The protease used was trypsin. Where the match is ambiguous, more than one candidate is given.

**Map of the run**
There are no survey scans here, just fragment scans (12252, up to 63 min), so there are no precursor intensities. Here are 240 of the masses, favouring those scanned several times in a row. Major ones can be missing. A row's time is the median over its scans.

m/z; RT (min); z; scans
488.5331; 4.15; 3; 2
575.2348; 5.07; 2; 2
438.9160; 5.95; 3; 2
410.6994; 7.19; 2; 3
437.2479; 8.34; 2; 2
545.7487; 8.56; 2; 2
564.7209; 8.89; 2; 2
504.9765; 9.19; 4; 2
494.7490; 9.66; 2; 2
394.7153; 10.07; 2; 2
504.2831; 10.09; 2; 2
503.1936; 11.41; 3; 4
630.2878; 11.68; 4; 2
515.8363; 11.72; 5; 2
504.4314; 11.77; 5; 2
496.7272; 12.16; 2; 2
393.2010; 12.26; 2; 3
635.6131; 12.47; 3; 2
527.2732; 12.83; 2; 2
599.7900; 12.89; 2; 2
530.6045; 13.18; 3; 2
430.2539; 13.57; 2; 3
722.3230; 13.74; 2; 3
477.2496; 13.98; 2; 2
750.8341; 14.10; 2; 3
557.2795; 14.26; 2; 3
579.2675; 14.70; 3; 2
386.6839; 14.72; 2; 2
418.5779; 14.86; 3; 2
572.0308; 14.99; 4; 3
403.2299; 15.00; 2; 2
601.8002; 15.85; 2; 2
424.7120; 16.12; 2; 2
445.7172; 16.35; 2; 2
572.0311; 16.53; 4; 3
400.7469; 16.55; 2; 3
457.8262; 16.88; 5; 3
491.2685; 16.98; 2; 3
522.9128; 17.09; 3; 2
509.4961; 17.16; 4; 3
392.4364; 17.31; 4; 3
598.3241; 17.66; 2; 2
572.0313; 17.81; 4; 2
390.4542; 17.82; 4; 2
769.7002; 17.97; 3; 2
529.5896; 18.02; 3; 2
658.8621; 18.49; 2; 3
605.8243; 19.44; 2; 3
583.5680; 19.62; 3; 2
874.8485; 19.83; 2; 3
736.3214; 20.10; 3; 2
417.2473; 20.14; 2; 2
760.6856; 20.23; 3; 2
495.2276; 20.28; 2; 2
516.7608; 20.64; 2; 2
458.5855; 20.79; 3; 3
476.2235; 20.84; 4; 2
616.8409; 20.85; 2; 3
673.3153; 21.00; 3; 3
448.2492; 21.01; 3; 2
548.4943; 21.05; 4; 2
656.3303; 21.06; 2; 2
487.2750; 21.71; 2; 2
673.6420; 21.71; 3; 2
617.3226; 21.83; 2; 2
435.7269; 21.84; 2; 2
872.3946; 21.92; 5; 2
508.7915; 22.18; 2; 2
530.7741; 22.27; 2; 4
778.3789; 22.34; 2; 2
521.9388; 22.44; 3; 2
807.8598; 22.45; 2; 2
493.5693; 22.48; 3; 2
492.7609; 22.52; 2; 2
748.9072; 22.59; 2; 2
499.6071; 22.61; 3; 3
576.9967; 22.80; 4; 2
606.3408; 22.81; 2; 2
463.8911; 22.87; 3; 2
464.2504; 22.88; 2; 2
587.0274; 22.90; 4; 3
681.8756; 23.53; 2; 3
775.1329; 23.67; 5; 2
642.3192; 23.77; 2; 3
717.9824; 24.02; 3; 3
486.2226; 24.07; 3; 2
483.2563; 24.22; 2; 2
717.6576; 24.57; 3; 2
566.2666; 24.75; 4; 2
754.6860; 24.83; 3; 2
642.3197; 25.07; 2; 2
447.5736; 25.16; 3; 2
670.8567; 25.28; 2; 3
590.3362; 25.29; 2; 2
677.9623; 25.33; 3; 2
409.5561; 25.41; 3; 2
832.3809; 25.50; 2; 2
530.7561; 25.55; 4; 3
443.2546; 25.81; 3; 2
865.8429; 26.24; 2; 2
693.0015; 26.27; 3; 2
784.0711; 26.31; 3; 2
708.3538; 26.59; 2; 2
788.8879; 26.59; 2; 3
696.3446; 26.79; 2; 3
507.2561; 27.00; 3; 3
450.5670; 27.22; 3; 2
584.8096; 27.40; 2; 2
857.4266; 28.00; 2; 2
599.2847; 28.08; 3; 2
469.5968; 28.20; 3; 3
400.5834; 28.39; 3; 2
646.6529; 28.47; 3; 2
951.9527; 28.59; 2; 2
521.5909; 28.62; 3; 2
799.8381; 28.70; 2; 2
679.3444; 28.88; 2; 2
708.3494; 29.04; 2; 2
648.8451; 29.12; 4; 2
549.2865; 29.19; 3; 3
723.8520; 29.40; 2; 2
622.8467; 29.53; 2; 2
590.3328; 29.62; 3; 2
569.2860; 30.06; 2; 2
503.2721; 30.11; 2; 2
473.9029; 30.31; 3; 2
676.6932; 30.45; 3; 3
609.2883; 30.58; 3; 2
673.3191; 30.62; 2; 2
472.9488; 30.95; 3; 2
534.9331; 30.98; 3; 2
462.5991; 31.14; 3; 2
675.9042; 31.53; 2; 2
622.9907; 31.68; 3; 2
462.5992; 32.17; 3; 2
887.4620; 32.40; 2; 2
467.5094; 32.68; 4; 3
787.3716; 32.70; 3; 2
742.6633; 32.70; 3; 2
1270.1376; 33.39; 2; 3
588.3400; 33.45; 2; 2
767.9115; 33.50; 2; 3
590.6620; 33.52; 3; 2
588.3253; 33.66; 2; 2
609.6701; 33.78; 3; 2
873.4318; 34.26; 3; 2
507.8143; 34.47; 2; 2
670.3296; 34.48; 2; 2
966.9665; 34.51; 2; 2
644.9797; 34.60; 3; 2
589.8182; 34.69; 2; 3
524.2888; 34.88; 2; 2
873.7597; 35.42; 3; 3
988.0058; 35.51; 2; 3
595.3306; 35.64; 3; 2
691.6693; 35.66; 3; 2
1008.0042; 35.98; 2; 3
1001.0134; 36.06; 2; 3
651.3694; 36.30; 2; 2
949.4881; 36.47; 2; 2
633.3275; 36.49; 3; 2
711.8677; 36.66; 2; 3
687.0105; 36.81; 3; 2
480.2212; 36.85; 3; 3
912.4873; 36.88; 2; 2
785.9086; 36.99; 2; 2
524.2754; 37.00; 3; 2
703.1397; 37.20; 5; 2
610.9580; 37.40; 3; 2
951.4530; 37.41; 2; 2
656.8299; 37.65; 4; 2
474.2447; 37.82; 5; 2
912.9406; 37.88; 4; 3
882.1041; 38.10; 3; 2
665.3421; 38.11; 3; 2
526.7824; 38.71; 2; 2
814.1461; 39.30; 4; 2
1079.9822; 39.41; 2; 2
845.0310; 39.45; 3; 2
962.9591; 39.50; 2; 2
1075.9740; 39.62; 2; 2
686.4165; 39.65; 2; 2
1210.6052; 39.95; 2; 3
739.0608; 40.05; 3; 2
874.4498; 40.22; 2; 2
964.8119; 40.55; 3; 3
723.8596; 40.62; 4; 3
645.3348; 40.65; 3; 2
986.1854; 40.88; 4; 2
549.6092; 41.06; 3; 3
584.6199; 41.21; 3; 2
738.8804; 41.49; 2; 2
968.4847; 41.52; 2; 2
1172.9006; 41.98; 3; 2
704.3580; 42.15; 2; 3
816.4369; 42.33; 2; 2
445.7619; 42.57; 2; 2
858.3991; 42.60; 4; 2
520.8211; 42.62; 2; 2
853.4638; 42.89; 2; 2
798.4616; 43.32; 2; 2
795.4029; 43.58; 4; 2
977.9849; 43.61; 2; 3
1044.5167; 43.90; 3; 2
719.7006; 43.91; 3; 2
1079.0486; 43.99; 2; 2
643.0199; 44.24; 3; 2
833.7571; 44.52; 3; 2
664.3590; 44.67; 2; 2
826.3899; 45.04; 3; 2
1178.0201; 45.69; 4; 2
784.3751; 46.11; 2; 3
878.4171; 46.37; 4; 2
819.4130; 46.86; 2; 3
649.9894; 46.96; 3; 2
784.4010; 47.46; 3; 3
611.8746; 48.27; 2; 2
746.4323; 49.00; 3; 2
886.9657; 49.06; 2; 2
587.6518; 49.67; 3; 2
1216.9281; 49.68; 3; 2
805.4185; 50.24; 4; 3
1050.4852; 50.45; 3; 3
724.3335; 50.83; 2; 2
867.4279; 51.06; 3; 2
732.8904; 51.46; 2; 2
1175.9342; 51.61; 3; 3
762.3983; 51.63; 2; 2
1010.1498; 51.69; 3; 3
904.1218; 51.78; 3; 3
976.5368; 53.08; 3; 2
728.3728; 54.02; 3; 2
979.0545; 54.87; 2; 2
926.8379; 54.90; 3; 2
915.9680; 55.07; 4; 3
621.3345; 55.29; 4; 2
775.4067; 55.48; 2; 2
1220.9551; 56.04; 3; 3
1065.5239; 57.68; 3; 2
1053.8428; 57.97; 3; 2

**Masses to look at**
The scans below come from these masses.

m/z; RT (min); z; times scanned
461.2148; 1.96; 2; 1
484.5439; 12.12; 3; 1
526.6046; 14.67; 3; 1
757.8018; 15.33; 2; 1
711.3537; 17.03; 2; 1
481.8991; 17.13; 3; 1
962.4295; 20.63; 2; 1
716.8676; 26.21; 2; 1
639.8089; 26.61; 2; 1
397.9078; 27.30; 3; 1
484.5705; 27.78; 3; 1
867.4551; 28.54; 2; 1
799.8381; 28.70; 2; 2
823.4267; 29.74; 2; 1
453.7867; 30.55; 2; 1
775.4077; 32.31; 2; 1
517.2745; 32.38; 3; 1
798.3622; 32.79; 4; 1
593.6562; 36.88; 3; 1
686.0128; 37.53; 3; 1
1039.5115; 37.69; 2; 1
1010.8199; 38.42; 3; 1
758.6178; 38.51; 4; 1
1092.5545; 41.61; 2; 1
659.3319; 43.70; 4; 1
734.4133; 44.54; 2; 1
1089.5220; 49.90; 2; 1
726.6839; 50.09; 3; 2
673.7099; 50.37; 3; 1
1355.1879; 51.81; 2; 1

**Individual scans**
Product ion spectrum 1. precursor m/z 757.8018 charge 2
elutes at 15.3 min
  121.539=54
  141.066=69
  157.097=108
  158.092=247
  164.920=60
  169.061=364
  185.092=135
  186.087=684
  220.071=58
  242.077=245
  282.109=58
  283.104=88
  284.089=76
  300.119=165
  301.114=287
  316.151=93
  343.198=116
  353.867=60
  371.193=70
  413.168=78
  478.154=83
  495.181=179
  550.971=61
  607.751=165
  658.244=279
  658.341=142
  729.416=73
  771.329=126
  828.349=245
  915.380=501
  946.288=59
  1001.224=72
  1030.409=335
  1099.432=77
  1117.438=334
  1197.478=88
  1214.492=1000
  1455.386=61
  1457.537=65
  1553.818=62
Ion assignments:
1214.492 y10+
186.087 b2+
915.380 y7+
169.061 b2-NH3+
1030.409 y8+
1117.438 y9+
301.114 b3+
658.244 y4+
158.092 a2+
828.349 y6+
495.181 y3+
300.119 internal-DPS
607.751 y10++
185.092 internal-PS
771.329 y5+
157.097 internal-PS-CO
283.104 b3-H2O+
478.154 y3-NH3+
1099.432 y9-H2O+
284.089 b3-NH3+
282.109 internal-DPS-H2O
Peptide: NADPSDSGLYC[Carbamidomethyl]C[Carbamidomethyl]R (confidence 0.99)

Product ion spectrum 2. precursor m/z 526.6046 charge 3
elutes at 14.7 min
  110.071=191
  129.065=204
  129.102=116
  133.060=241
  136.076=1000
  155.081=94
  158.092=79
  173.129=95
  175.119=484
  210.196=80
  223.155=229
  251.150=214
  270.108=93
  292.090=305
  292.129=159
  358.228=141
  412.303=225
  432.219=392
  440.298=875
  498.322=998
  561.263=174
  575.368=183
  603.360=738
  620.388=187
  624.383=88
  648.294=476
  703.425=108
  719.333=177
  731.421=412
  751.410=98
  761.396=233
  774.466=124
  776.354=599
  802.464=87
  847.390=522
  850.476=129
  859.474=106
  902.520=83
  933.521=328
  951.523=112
Ion assignments:
136.076 Y immonium
440.298 b4+
603.360 b5+
776.354 y8+
847.390 y9+
175.119 y1+
648.294 y6+
731.421 b6+
432.219 y4+
412.303 a4+
129.065 internal-AG
575.368 a5+
719.333 y7+
561.263 y5+
292.129 internal-YQ
774.466 a7+
703.425 a6+
859.474 b8+
802.464 b7+
158.092 y1-NH3+
Peptide: RLAVYQAGASEGAER (confidence 0.99)

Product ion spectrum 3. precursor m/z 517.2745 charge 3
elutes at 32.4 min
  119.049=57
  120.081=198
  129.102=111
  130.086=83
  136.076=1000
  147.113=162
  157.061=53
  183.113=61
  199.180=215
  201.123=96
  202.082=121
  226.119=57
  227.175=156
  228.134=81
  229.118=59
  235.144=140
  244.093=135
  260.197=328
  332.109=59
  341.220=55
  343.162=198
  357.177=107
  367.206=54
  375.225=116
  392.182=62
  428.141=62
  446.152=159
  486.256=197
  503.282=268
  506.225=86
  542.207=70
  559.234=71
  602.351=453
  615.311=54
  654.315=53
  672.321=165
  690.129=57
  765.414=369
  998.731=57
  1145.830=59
Ion assignments:
136.076 Y immonium
602.351 y5+
765.414 y6+
260.197 y2+
503.282 y4+
199.180 a2+
343.162 internal-VQD
486.256 y4-NH3+
672.321 b6+
147.113 y1+
446.152 internal-NSED
227.175 b2+
244.093 internal-QD
202.082 internal-NS
375.225 y3+
129.102 y1-H2O+
357.177 internal-QDL
201.123 internal-DL-CO
506.225 internal-YVQD
130.086 y1-NH3+
228.134 internal-LN
392.182 internal-DLY
332.109 internal-SED
229.118 internal-DL
341.220 b3+
654.315 b6-H2O+
Peptide: ILNSEDLYVQDLK (confidence 0.99)

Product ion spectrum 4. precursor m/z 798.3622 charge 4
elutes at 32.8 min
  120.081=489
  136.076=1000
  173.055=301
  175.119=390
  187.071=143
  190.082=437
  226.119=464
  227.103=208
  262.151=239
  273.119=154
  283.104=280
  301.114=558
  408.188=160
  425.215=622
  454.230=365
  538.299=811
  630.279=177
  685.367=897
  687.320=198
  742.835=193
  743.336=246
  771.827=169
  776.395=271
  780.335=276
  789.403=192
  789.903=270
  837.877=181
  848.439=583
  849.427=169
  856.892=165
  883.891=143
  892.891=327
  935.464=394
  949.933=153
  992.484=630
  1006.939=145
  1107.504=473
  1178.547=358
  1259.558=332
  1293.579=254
Ion assignments:
136.076 Y immonium
685.367 y5+
538.299 y4+
992.484 y8+
425.215 y3+
848.439 y6+
301.114 b3+
120.081 F immonium
1107.504 y9+
226.119 internal-QP
935.464 y7+
175.119 y1+
454.230 internal-PQLD
1178.547 y10+
892.891 b16++
173.055 b2+
283.104 b3-H2O+
780.335 b14++
1293.579 y11+
262.151 y2+
227.103 internal-PE
771.827 b14-NH3++
408.188 y3-NH3+
273.119 a3+
1006.939 b18++
883.891 b16-H2O++
187.071 internal-DA
Peptide: N[Deamidated]GQPESEDKYHTTAPQLDADGSYFLYSR (confidence 0.95)

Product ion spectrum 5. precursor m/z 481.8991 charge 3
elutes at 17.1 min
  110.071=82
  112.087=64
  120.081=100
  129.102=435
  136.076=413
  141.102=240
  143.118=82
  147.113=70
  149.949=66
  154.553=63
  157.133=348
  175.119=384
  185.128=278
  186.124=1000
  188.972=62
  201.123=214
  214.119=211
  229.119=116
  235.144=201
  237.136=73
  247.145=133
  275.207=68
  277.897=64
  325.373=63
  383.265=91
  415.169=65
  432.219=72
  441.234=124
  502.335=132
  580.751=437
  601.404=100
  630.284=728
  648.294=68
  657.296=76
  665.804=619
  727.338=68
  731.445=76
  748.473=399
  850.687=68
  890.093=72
Ion assignments:
630.284 y12++
665.804 y13++
580.751 y11++
136.076 Y immonium
175.119 y1+
157.133 a2+
185.128 b2+
657.296 y13-NH3++
432.219 y4+
112.087 R-NH3 immonium
Peptide: LAVYQAGASEGAER and a sodium ion in place of a proton (+21.982 Da), position not fixed by the fragments (confidence 0.30); something unlisted (confidence 0.70)

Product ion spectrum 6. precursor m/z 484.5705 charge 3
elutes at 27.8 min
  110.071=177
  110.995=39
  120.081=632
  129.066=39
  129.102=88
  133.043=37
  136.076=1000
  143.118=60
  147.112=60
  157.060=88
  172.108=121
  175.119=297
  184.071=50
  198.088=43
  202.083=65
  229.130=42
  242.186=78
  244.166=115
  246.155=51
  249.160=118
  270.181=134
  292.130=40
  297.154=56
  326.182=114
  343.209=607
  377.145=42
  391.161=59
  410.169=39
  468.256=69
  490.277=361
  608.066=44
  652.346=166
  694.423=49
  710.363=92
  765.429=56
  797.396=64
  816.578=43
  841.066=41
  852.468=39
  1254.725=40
Ion assignments:
136.076 Y immonium
120.081 F immonium
343.209 y3+
490.277 y4+
175.119 y1+
172.108 y3++
249.160 a2+
326.182 y3-NH3+
710.363 y6+
797.396 y7+
246.155 y2+
229.130 y2-NH3+
292.130 internal-YQ
Peptide: LYQSYSGYFPAR (confidence 0.99)

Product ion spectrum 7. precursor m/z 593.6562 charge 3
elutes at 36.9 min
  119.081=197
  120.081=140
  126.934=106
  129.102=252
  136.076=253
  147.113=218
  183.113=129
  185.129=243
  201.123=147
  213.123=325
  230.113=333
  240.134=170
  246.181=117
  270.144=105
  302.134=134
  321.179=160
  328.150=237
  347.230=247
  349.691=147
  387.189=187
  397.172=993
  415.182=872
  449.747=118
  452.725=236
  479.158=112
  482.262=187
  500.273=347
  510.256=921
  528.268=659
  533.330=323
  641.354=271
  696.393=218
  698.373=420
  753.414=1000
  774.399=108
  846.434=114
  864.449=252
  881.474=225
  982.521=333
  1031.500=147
Ion assignments:
753.414 y7+
397.172 b4-H2O+
510.256 b5-H2O+
415.182 b4+
528.268 b5+
698.373 b7+
500.273 a5+
230.113 internal-TQ
982.521 y9+
213.123 b2+
533.330 y5+
641.354 b6+
136.076 Y immonium
129.102 y1-H2O+
864.449 y8-NH3+
347.230 y3+
185.129 a2+
328.150 b3+
881.474 y8+
696.393 y6+
147.113 y1+
387.189 a4+
201.123 internal-SL
183.113 internal-SL-H2O
246.181 y2+
Peptide: [Delta:H(2)C(2)]-VSDSLIGVTQGYSVTVK (confidence 0.90)

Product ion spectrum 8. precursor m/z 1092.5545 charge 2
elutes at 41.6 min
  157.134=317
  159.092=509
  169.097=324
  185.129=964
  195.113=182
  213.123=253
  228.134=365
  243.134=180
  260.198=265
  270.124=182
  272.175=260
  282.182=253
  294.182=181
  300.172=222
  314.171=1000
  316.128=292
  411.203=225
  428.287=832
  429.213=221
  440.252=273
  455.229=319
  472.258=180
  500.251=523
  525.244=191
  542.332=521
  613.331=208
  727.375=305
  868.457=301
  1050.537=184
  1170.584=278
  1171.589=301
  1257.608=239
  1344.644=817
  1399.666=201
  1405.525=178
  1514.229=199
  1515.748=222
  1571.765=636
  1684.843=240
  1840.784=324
Ion assignments:
314.171 b3+
185.129 b2+
428.287 y4+
1344.644 y13+
1571.765 y16+
500.251 b4+
542.332 y5+
159.092 W immonium
228.134 internal-LGG
169.097 internal-PA
157.134 a2+
727.375 b7+
1171.589 y11+ iso1
868.457 y7+
316.128 internal-EW
1170.584 y11+
260.198 y2+
272.175 internal-WL-CO
282.182 internal-PAL
1684.843 y17+
1257.608 y12+
411.203 internal-LEW-H2O
300.172 internal-WL
429.213 internal-LEW
613.331 b5+
472.258 a4+
243.134 internal-LE
Peptide: ALEWLGGISSGGSTYYNPALK (confidence 0.99)

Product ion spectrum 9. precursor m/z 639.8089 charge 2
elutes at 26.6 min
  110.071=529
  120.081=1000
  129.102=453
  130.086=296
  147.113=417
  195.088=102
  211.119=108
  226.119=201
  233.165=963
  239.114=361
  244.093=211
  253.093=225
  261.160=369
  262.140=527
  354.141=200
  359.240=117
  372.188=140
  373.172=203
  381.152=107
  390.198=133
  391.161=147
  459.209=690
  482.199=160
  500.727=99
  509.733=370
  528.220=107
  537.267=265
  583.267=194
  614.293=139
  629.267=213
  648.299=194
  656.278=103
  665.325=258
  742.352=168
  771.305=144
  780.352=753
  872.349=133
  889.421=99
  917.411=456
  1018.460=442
Ion assignments:
120.081 F immonium
233.165 a2+
780.352 y6+
459.209 y7++
110.071 H immonium
262.140 y2+
917.411 y7+
129.102 y1-H2O+
1018.460 y8+
147.113 y1+
509.733 y8++
261.160 b2+
239.114 internal-TH
130.086 y1-NH3+
537.267 y4+
665.325 y5+
253.093 internal-HD
244.093 internal-DQ
373.172 y3-NH3+
354.141 internal-THD
583.267 y9++
648.299 y5-NH3+
742.352 b6+
482.199 internal-THDQ
391.161 internal-DQF
372.188 y3-H2O+
614.293 b5+
390.198 y3+
211.119 internal-TH-CO
528.220 internal-HDQF
381.152 internal-HDQ
500.727 b8-NH3++
889.421 b7+
Peptide: LFTHDQFQDK (confidence 0.99)

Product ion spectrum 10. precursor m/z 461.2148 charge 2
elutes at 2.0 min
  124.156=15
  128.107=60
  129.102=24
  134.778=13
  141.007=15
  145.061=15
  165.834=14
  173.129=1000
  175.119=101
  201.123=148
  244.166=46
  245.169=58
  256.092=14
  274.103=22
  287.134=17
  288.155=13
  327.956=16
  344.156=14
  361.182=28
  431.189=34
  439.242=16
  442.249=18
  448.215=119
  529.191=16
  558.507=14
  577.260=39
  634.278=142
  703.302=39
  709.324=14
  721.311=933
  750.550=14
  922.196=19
Ion assignments:
173.129 a2+
721.311 y7+
201.123 b2+
634.278 y6+
448.215 y4+
175.119 y1+
703.302 y7-H2O+
577.260 y5+
431.189 y4-NH3+
361.182 y3+
274.103 internal-SGE
287.134 y2-NH3+
145.061 internal-SG
256.092 internal-SGE-H2O
344.156 y3-NH3+
288.155 b3+
Peptide: SISGESGER (confidence 0.90)

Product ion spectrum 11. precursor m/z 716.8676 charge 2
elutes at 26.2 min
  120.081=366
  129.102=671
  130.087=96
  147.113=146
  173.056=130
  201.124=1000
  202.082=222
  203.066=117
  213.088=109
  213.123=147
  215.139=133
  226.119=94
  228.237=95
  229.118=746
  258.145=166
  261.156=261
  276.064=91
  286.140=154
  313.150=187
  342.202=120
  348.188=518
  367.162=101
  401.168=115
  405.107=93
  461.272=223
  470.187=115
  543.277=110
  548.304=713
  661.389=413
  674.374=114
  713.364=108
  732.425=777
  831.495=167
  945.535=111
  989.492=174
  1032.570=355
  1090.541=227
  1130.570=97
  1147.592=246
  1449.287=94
Ion assignments:
201.124 internal-IS
732.425 y7+
229.118 internal-DI
548.304 y5+
129.102 y1-H2O+
348.188 y3+
661.389 y6+
1032.570 y10+
261.156 y2+
1147.592 y11+
461.272 y4+
202.082 internal-SN
831.495 y8+
258.145 a3+
286.140 b3+
147.113 y1+
173.056 b2+
203.066 internal-DS
401.168 b4+
470.187 b5-H2O+
945.535 y9+
1130.570 y11-NH3+
130.087 y1-NH3+
Peptide: GDIDSNVAISLSNK (confidence 0.99)

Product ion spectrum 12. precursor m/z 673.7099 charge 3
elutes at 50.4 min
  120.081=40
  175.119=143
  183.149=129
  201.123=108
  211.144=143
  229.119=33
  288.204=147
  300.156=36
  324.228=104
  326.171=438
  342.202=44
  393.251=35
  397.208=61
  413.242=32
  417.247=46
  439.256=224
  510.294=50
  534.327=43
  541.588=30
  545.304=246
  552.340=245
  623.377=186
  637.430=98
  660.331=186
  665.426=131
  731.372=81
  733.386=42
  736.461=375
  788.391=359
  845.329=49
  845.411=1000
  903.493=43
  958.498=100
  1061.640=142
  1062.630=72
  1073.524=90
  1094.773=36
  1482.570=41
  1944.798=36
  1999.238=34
Ion assignments:
845.411 y8+
326.171 internal-PLD
736.461 b7+
788.391 y7+
545.304 y4+
552.340 b5+
439.256 internal-PILD
660.331 y5+
623.377 internal-PILDIA
288.204 y2+
211.144 b2+
175.119 y1+
665.426 b6+
183.149 a2+
201.123 internal-LD-CO
324.228 b3+
958.498 y9+
637.430 a6+
1073.524 y10+
731.372 y6+
397.208 internal-DIAP
417.247 y3+
342.202 internal-ILD
534.327 b5-H2O+
300.156 internal-DIA
229.119 internal-LD
413.242 internal-LDIA
Peptide: LPILDIAPLDIGGADQEIR (confidence 0.98)

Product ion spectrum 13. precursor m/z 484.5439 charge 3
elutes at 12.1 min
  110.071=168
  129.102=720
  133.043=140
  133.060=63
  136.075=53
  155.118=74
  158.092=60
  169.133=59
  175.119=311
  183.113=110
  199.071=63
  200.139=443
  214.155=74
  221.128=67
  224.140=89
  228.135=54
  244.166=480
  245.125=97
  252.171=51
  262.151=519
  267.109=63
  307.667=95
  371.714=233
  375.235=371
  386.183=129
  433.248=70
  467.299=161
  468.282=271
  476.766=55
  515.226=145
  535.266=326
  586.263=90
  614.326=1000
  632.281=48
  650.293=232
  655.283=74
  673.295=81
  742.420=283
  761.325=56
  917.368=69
Ion assignments:
262.151 y2+
375.235 y3+
535.266 y4+
175.119 y1+
650.293 y5+
110.071 H immonium
515.226 b4+
133.043 C(cam) immonium
386.183 b3+
245.125 y2-NH3+
586.263 b5+
673.295 b6+
655.283 b6-H2O+
917.368 b8+
221.128 a2+
158.092 y1-NH3+
761.325 y6-H2O+
632.281 y5-H2O+
Peptide: TFHEASEDC[Carbamidomethyl]ISR (confidence 0.99)

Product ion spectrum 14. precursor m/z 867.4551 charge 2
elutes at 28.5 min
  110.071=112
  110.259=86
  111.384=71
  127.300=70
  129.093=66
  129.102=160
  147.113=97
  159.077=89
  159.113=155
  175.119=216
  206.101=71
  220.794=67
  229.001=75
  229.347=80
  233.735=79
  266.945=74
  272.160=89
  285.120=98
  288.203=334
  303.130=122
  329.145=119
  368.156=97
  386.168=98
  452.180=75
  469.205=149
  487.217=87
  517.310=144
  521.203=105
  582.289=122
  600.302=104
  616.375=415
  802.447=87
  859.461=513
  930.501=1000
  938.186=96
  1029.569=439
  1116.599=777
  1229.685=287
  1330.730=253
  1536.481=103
Ion assignments:
930.501 y9+
1116.599 y11+
859.461 y8+
1029.569 y10+
616.375 y5+
288.203 y2+
1229.685 y12+
1330.730 y13+
175.119 y1+
517.310 y4+
303.130 b4+
600.302 b7-H2O+
285.120 b4-H2O+
386.168 b5-H2O+
159.077 b2+
802.447 y7+
487.217 b6-H2O+
Peptide: TGSGTTLSVAGADVQTLR (confidence 0.99)

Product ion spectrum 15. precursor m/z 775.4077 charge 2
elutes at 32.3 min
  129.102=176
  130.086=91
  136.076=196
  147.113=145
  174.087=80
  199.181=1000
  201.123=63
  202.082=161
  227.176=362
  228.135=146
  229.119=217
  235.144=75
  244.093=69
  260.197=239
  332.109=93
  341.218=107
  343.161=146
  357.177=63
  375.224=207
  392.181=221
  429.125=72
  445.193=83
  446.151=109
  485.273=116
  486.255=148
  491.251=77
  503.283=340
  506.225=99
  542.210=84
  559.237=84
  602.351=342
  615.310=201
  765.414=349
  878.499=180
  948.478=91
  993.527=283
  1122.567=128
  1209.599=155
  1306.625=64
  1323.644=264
The same neutral mass as scan 3, in a different charge state and at about the same time. Shared peaks include that scan's b2+, b3+, y1+, y2+, y3+, y4+, y5+ and y6+.
Ion assignments:
199.181 a2+
227.176 b2+
765.414 y6+
602.351 y5+
503.283 y4+
993.527 y8+
1323.644 y11+
260.197 y2+
392.181 internal-DLY
229.119 internal-DL
375.224 y3+
136.076 Y immonium
878.499 y7+
129.102 y1-H2O+
202.082 internal-NS
1209.599 y10+
486.255 y4-NH3+
228.135 internal-LN
343.161 internal-VQD
147.113 y1+
1122.567 y9+
485.273 y4-H2O+
446.151 internal-NSED
341.218 b3+
506.225 internal-YVQD
332.109 internal-SED
130.086 y1-NH3+
445.193 internal-SEDL
174.087 internal-NS-CO
491.251 internal-DLYV
244.093 internal-QD
1306.625 y11-NH3+
357.177 internal-QDL
201.123 internal-DL-CO
Peptide: ILNSEDLYVQDLK (confidence 0.99)

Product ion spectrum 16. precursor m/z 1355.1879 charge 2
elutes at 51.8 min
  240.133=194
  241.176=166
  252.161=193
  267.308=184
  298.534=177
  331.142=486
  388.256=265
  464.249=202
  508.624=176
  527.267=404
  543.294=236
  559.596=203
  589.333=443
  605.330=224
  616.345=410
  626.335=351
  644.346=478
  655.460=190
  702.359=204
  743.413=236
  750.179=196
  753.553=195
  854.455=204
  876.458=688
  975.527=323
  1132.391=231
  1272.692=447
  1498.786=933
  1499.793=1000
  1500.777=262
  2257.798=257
Ion assignments:
1499.793 y14+ iso1
1498.786 y14+
876.458 y8+
331.142 internal-LGC[Carbamidomethyl]
644.346 b6+
1272.692 y12+
589.333 y6+
626.335 b6-H2O+
975.527 y9+
388.256 y4+
743.413 b7+
Peptide: VTLGC[Carbamidomethyl]LVSSYMPEPVTVTWNSGALK (confidence 0.90)

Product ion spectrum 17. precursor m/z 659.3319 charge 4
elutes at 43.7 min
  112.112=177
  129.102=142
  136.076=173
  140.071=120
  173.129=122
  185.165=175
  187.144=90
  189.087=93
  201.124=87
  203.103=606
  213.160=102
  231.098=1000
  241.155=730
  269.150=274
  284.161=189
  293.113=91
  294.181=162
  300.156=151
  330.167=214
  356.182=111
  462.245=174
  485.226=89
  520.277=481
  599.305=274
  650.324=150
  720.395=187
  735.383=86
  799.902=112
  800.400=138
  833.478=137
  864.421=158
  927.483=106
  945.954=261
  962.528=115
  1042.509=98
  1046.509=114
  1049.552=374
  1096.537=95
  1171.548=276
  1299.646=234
Ion assignments:
231.098 b2+
203.103 a2+
1171.548 y9+
599.305 y4+
945.954 y15++
1299.646 y10+
330.167 b3+
185.165 internal-VL-CO
462.245 y3+
136.076 Y immonium
864.421 y14++
300.156 y4++
650.324 y10++
800.400 y13++ iso1
173.129 internal-SL-CO
799.902 y13++
927.483 y7+
213.160 internal-VL
1042.509 y8+
1096.537 y18++
189.087 internal-TS
293.113 internal-YE
201.124 internal-SL
735.383 y12++
Peptide: TEVLTSLYEEAVKEDNTIHWTR (confidence 0.99)

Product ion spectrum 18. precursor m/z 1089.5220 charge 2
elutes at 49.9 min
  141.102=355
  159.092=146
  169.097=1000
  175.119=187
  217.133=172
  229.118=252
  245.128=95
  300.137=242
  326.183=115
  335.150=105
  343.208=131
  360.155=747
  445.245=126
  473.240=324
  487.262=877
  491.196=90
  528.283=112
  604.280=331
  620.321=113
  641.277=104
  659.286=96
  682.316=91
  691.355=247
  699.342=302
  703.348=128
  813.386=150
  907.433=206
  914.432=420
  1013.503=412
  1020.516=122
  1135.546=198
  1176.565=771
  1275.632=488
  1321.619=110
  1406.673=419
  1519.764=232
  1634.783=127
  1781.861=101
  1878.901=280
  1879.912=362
Ion assignments:
169.097 b2+
487.262 y5+
1176.565 y11+
360.155 internal-PFD
1275.632 y12+
914.432 y9+
1406.673 y13+
1013.503 y10+
1879.912 y17+ iso1
141.102 a2+
604.280 internal-PFDLM
473.240 internal-PFDL
699.342 y7+
1878.901 y17+
229.118 internal-DL
300.137 b3+
1519.764 y14+
175.119 y1+
217.133 internal-PF-CO
813.386 y8+
343.208 y3+
703.348 internal-PFDLMV
1634.783 y15+
326.183 y3-NH3+
641.277 b6-H2O+
1781.861 y16+
659.286 b6+
245.128 internal-PF
682.316 y7-NH3+
491.196 internal-MPFD
Peptide: PAMPFDLMVYVTNPDGSPAR (confidence 0.99)

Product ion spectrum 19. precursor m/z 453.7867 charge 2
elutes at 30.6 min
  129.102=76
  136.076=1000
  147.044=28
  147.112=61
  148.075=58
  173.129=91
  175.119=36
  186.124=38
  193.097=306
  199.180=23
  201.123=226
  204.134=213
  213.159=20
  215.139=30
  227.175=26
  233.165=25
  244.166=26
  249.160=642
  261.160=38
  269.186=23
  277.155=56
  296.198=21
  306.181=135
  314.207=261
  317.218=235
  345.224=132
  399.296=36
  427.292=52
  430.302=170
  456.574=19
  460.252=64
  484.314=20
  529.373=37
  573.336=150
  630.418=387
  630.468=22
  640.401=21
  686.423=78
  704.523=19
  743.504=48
Ion assignments:
136.076 Y immonium
249.160 a2+
630.418 y6+
314.207 internal-ITV
317.218 y3+
201.123 internal-TV
204.134 y2+
430.302 y4+
173.129 internal-TV-CO
129.102 y1-H2O+
147.112 y1+
277.155 b2+
427.292 internal-ITVL
743.504 y7+
186.124 y2-H2O+
529.373 y5+
215.139 internal-IT
227.175 internal-LL
199.180 internal-LL-CO
296.198 internal-ITV-H2O
213.159 internal-VL
Peptide: YITVLLGK (confidence 0.99)

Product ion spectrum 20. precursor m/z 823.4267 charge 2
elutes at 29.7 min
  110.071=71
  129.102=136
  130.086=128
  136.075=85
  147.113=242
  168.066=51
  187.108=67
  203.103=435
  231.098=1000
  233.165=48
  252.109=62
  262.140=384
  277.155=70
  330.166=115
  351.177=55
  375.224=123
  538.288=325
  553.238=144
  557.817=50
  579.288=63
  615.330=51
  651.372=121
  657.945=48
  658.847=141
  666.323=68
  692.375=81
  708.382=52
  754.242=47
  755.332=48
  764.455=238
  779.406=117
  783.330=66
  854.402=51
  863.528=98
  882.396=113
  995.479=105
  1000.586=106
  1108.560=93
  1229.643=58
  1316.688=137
Ion assignments: -
Peptide: no peptide assigned

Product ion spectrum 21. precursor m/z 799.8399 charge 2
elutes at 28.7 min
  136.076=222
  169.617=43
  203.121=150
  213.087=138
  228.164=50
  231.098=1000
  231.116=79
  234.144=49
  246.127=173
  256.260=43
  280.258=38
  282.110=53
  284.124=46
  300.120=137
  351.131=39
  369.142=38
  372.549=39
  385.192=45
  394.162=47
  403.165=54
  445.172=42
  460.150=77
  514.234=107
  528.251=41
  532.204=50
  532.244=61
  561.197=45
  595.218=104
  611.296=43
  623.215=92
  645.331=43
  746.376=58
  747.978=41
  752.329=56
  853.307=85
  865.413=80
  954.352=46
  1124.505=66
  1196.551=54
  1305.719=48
Ion assignments:
231.098 y2+
136.076 Y immonium
203.121 a2+
213.087 y2-H2O+
300.120 internal-PDS
514.234 b5-H2O+
623.215 y5-H2O+
853.307 y7+
231.116 b2+
460.150 internal-PDSC[Carbamidomethyl]
532.244 b5+
746.376 b7+
282.110 internal-PDS-H2O
394.162 y3+
954.352 y8+
645.331 b6+
Peptide: MVETALTPDSC[Carbamidomethyl]YPD (confidence 0.90)

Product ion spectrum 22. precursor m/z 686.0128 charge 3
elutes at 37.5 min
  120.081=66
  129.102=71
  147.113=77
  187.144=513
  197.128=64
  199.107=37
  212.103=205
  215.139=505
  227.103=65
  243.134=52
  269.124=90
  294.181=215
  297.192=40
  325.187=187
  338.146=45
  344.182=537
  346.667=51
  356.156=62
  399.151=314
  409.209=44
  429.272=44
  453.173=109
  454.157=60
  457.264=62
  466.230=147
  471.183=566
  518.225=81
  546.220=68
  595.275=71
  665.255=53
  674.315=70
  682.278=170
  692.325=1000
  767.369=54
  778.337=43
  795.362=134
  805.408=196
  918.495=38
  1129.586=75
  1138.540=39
Ion assignments:
692.325 y6+
471.183 internal-PGNSD
344.182 b3+
187.144 a2+
215.139 b2+
399.151 internal-PEGD
294.181 y2+
212.103 internal-PN
805.408 y7+
325.187 internal-PNI
466.230 y4+
269.124 internal-PGN
147.113 y1+
1129.586 y10+
129.102 y1-H2O+
595.275 y5+
674.315 y6-H2O+
546.220 internal-PEGDF
120.081 F immonium
227.103 internal-PE
197.128 b2-H2O+
356.156 internal-PGNS
457.264 b4+
243.134 internal-LE
346.667 y6++
409.209 y3+
429.272 a4+
1138.540 b11+
918.495 y8+
199.107 internal-PE-CO
Peptide: TLEIPGNSDPNIIPEGDFK (confidence 0.99)

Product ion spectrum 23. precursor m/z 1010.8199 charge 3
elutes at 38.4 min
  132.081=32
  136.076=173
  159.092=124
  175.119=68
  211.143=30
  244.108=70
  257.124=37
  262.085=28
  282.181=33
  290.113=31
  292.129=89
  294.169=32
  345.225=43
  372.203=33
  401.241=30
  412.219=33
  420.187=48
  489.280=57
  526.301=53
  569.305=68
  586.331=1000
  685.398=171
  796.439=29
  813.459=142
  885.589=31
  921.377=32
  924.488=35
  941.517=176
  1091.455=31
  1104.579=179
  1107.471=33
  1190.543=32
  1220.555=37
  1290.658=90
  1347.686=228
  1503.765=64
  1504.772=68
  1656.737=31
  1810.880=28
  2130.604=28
Ion assignments:
586.331 y6+
1347.686 y12+
1104.579 y10+
941.517 y9+
136.076 Y immonium
685.398 y7+
813.459 y8+
159.092 W immonium
1290.658 y11+
292.129 internal-YQ
244.108 internal-GW
175.119 y1+
569.305 y6-NH3+
1504.772 y14+ iso1
1503.765 y14+
489.280 y5+
420.187 internal-YQQ
345.225 y3+
257.124 internal-QQ
1220.555 b12+
924.488 y9-NH3+
1107.471 b11+
282.181 b3-H2O+
412.219 internal-PGSGL
401.241 b4+
796.439 y8-NH3+
1810.880 y17+
262.085 internal-TC[Carbamidomethyl]
Peptide: VSITC[Carbamidomethyl]SGSSNNIGSYGVGWYQQVPGSGLR (confidence 0.99)

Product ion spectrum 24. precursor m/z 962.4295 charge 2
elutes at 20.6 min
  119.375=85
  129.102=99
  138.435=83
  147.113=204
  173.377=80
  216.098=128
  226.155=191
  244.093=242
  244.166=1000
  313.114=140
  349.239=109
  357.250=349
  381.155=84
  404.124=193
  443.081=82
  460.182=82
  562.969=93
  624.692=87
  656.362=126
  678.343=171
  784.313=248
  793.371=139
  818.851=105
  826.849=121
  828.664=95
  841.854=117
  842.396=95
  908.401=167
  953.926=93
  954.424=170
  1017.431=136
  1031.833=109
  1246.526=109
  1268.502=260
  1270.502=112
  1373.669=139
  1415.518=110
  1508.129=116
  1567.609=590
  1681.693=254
Ion assignments: -
Peptide: unassigned

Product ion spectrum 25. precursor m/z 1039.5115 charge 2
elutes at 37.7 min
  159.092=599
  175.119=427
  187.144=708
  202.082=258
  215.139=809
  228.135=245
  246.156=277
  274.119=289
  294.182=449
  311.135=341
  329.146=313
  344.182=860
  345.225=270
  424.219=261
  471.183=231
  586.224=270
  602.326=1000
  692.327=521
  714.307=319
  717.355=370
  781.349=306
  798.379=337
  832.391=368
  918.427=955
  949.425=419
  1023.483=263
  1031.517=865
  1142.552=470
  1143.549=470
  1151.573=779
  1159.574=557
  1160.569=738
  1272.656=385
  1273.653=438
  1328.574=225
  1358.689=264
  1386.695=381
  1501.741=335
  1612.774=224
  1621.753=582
Ion assignments:
344.182 b3+
215.139 b2+
187.144 a2+
1621.753 y15+
692.327 y6+
294.182 y2+
949.425 b9+
1386.695 b13+
1358.689 a13+
1612.774 b15+
Peptide: TLEIPGNSDPNIIPEGDFK + a sodium ion in place of a proton (+21.982 Da) (site open) (confidence 0.40); something unlisted (confidence 0.60)

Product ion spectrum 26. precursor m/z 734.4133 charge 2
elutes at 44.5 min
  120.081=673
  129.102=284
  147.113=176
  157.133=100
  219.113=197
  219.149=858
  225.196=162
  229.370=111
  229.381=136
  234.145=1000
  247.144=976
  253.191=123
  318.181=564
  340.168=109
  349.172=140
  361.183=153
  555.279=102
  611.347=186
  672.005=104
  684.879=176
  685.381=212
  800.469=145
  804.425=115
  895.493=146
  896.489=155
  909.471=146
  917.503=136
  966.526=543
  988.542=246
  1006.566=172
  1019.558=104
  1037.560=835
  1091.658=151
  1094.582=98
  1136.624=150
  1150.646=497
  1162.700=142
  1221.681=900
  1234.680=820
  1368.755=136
Ion assignments: -
Peptide: no reliable match

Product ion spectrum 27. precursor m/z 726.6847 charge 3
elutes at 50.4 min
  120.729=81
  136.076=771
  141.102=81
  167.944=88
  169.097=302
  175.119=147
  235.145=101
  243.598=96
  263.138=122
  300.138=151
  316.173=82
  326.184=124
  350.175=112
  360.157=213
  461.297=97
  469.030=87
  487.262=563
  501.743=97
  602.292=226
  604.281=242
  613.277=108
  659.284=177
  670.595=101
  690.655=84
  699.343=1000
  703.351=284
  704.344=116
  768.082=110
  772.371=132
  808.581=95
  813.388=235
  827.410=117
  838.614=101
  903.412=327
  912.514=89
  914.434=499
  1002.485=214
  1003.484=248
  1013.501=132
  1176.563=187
Same neutral mass as scan 18, at another charge and at about the same time. Shared peaks include scan 18's b6+, y1+, y5+, y7+, y8+, y9+, y10+ and y11+.
Ion assignments:
699.343 y7+
136.076 Y immonium
487.262 y5+
914.434 y9+
903.412 b8+
169.097 b2+
703.351 internal-PFDLMV
1003.484 b9+ iso1
604.281 internal-PFDLM
813.388 y8+
602.292 y6+
1002.485 b9+
360.157 internal-PFD
1176.563 y11+
659.284 b6+
300.138 b3+
175.119 y1+
1013.501 y10+
772.371 b7+
326.184 y3-NH3+
263.138 internal-VY
350.175 y7++
235.145 internal-VY-CO
141.102 a2+
Peptide: PAMPFDLMVYVTNPDGSPAR (confidence 0.99)

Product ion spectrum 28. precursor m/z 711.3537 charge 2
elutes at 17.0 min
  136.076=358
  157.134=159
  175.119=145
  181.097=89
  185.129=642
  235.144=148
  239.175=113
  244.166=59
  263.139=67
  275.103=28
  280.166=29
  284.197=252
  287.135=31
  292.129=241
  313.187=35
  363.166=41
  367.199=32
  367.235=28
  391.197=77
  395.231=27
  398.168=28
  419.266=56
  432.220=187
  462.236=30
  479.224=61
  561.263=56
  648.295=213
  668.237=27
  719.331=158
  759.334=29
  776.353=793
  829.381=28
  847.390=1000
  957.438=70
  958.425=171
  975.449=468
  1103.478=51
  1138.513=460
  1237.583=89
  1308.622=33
Relative to scan 2, this peptide measures about 156.10 Da lighter. The peaks in common include scan 2's y1+, y4+, y5+, y6+, y7+, y8+ and y9+. Shifted by that mass: that scan's b4+ to 284.197 (b3+ here).
Ion assignments:
847.390 y9+
776.353 y8+
185.129 b2+
975.449 y10+
1138.513 y11+
136.076 Y immonium
284.197 b3+
292.129 internal-YQ
648.295 y6+
432.220 y4+
958.425 y10-NH3+
157.134 a2+
719.331 y7+
235.144 internal-VY-CO
175.119 y1+
1237.583 y12+
391.197 internal-VYQ
957.438 y10-H2O+
263.139 internal-VY
479.224 y10-H2O++
561.263 y5+
363.166 internal-YQA
1308.622 y13+
287.135 y2-NH3+
462.236 internal-AVYQ
759.334 y8-NH3+
829.381 y9-H2O+
Peptide: LAVYQAGASEGAER (confidence 0.99)

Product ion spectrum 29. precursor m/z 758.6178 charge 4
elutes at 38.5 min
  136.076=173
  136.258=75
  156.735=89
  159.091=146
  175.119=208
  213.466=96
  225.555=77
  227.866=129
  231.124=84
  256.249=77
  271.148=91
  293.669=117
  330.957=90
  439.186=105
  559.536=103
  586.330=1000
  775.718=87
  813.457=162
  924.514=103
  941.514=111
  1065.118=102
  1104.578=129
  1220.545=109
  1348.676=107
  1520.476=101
Ion assignments:
586.330 y6+
175.119 y1+
136.076 Y immonium
813.457 y8+
159.091 W immonium
1104.578 y10+
293.669 y6++
941.514 y9+
Peptide: VSITC[Carbamidomethyl]SGSSNNIGSYGVGWYQQVPGSGLR via the M+1 peak (confidence 0.60); something unlisted (confidence 0.40)

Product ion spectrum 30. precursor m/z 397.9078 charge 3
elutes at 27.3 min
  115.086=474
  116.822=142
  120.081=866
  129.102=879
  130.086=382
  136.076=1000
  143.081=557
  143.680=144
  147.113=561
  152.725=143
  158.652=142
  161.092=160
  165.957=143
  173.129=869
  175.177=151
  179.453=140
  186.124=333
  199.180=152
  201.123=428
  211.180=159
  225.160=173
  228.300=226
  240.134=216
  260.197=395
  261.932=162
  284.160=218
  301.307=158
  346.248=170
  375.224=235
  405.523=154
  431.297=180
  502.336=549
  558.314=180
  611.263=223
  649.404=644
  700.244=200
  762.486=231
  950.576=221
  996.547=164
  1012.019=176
Ion assignments:
129.102 y1-H2O+
120.081 F immonium
649.404 y5+
147.113 y1+
143.081 b2+
502.336 y4+
115.086 a2+
130.086 y1-NH3+
762.486 y6+
431.297 y3+
Peptide: AAVTSLFAK[Carbamidomethyl]VK (confidence 0.75); something unlisted (confidence 0.25)

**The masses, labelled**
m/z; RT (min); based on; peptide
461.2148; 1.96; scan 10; SISGESGER
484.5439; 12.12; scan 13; TFHEASEDC[Carbamidomethyl]ISR
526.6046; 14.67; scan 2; RLAVYQAGASEGAER
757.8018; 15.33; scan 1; NADPSDSGLYC[Carbamidomethyl]C[Carbamidomethyl]R
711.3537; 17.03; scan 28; LAVYQAGASEGAER
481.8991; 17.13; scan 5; LAVYQAGASEGAER, carrying a sodium ion in place of a proton (+21.982 Da) at an undetermined site (only a guess)
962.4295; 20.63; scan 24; not assigned
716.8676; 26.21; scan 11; GDIDSNVAISLSNK
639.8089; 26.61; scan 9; LFTHDQFQDK
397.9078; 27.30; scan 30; AAVTSLFAK[Carbamidomethyl]VK (uncertain)
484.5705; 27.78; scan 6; LYQSYSGYFPAR
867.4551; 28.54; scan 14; TGSGTTLSVAGADVQTLR
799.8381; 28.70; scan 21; MVETALTPDSC[Carbamidomethyl]YPD
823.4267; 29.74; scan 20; not assigned
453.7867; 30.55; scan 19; YITVLLGK
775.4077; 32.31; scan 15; ILNSEDLYVQDLK
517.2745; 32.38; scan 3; ILNSEDLYVQDLK
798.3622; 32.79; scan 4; N[Deamidated]GQPESEDKYHTTAPQLDADGSYFLYSR
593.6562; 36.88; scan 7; [Delta:H(2)C(2)]-VSDSLIGVTQGYSVTVK
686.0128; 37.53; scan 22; TLEIPGNSDPNIIPEGDFK
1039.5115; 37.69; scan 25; TLEIPGNSDPNIIPEGDFK, carrying a sodium ion in place of a proton (+21.982 Da) at an undetermined site (only a guess)
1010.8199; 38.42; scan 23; VSITC[Carbamidomethyl]SGSSNNIGSYGVGWYQQVPGSGLR
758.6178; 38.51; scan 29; VSITC[Carbamidomethyl]SGSSNNIGSYGVGWYQQVPGSGLR via the M+1 peak (uncertain)
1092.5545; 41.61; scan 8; ALEWLGGISSGGSTYYNPALK
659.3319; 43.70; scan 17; TEVLTSLYEEAVKEDNTIHWTR
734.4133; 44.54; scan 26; not assigned
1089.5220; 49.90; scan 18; PAMPFDLMVYVTNPDGSPAR
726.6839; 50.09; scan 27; PAMPFDLMVYVTNPDGSPAR
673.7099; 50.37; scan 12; LPILDIAPLDIGGADQEIR
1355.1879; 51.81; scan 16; VTLGC[Carbamidomethyl]LVSSYMPEPVTVTWNSGALK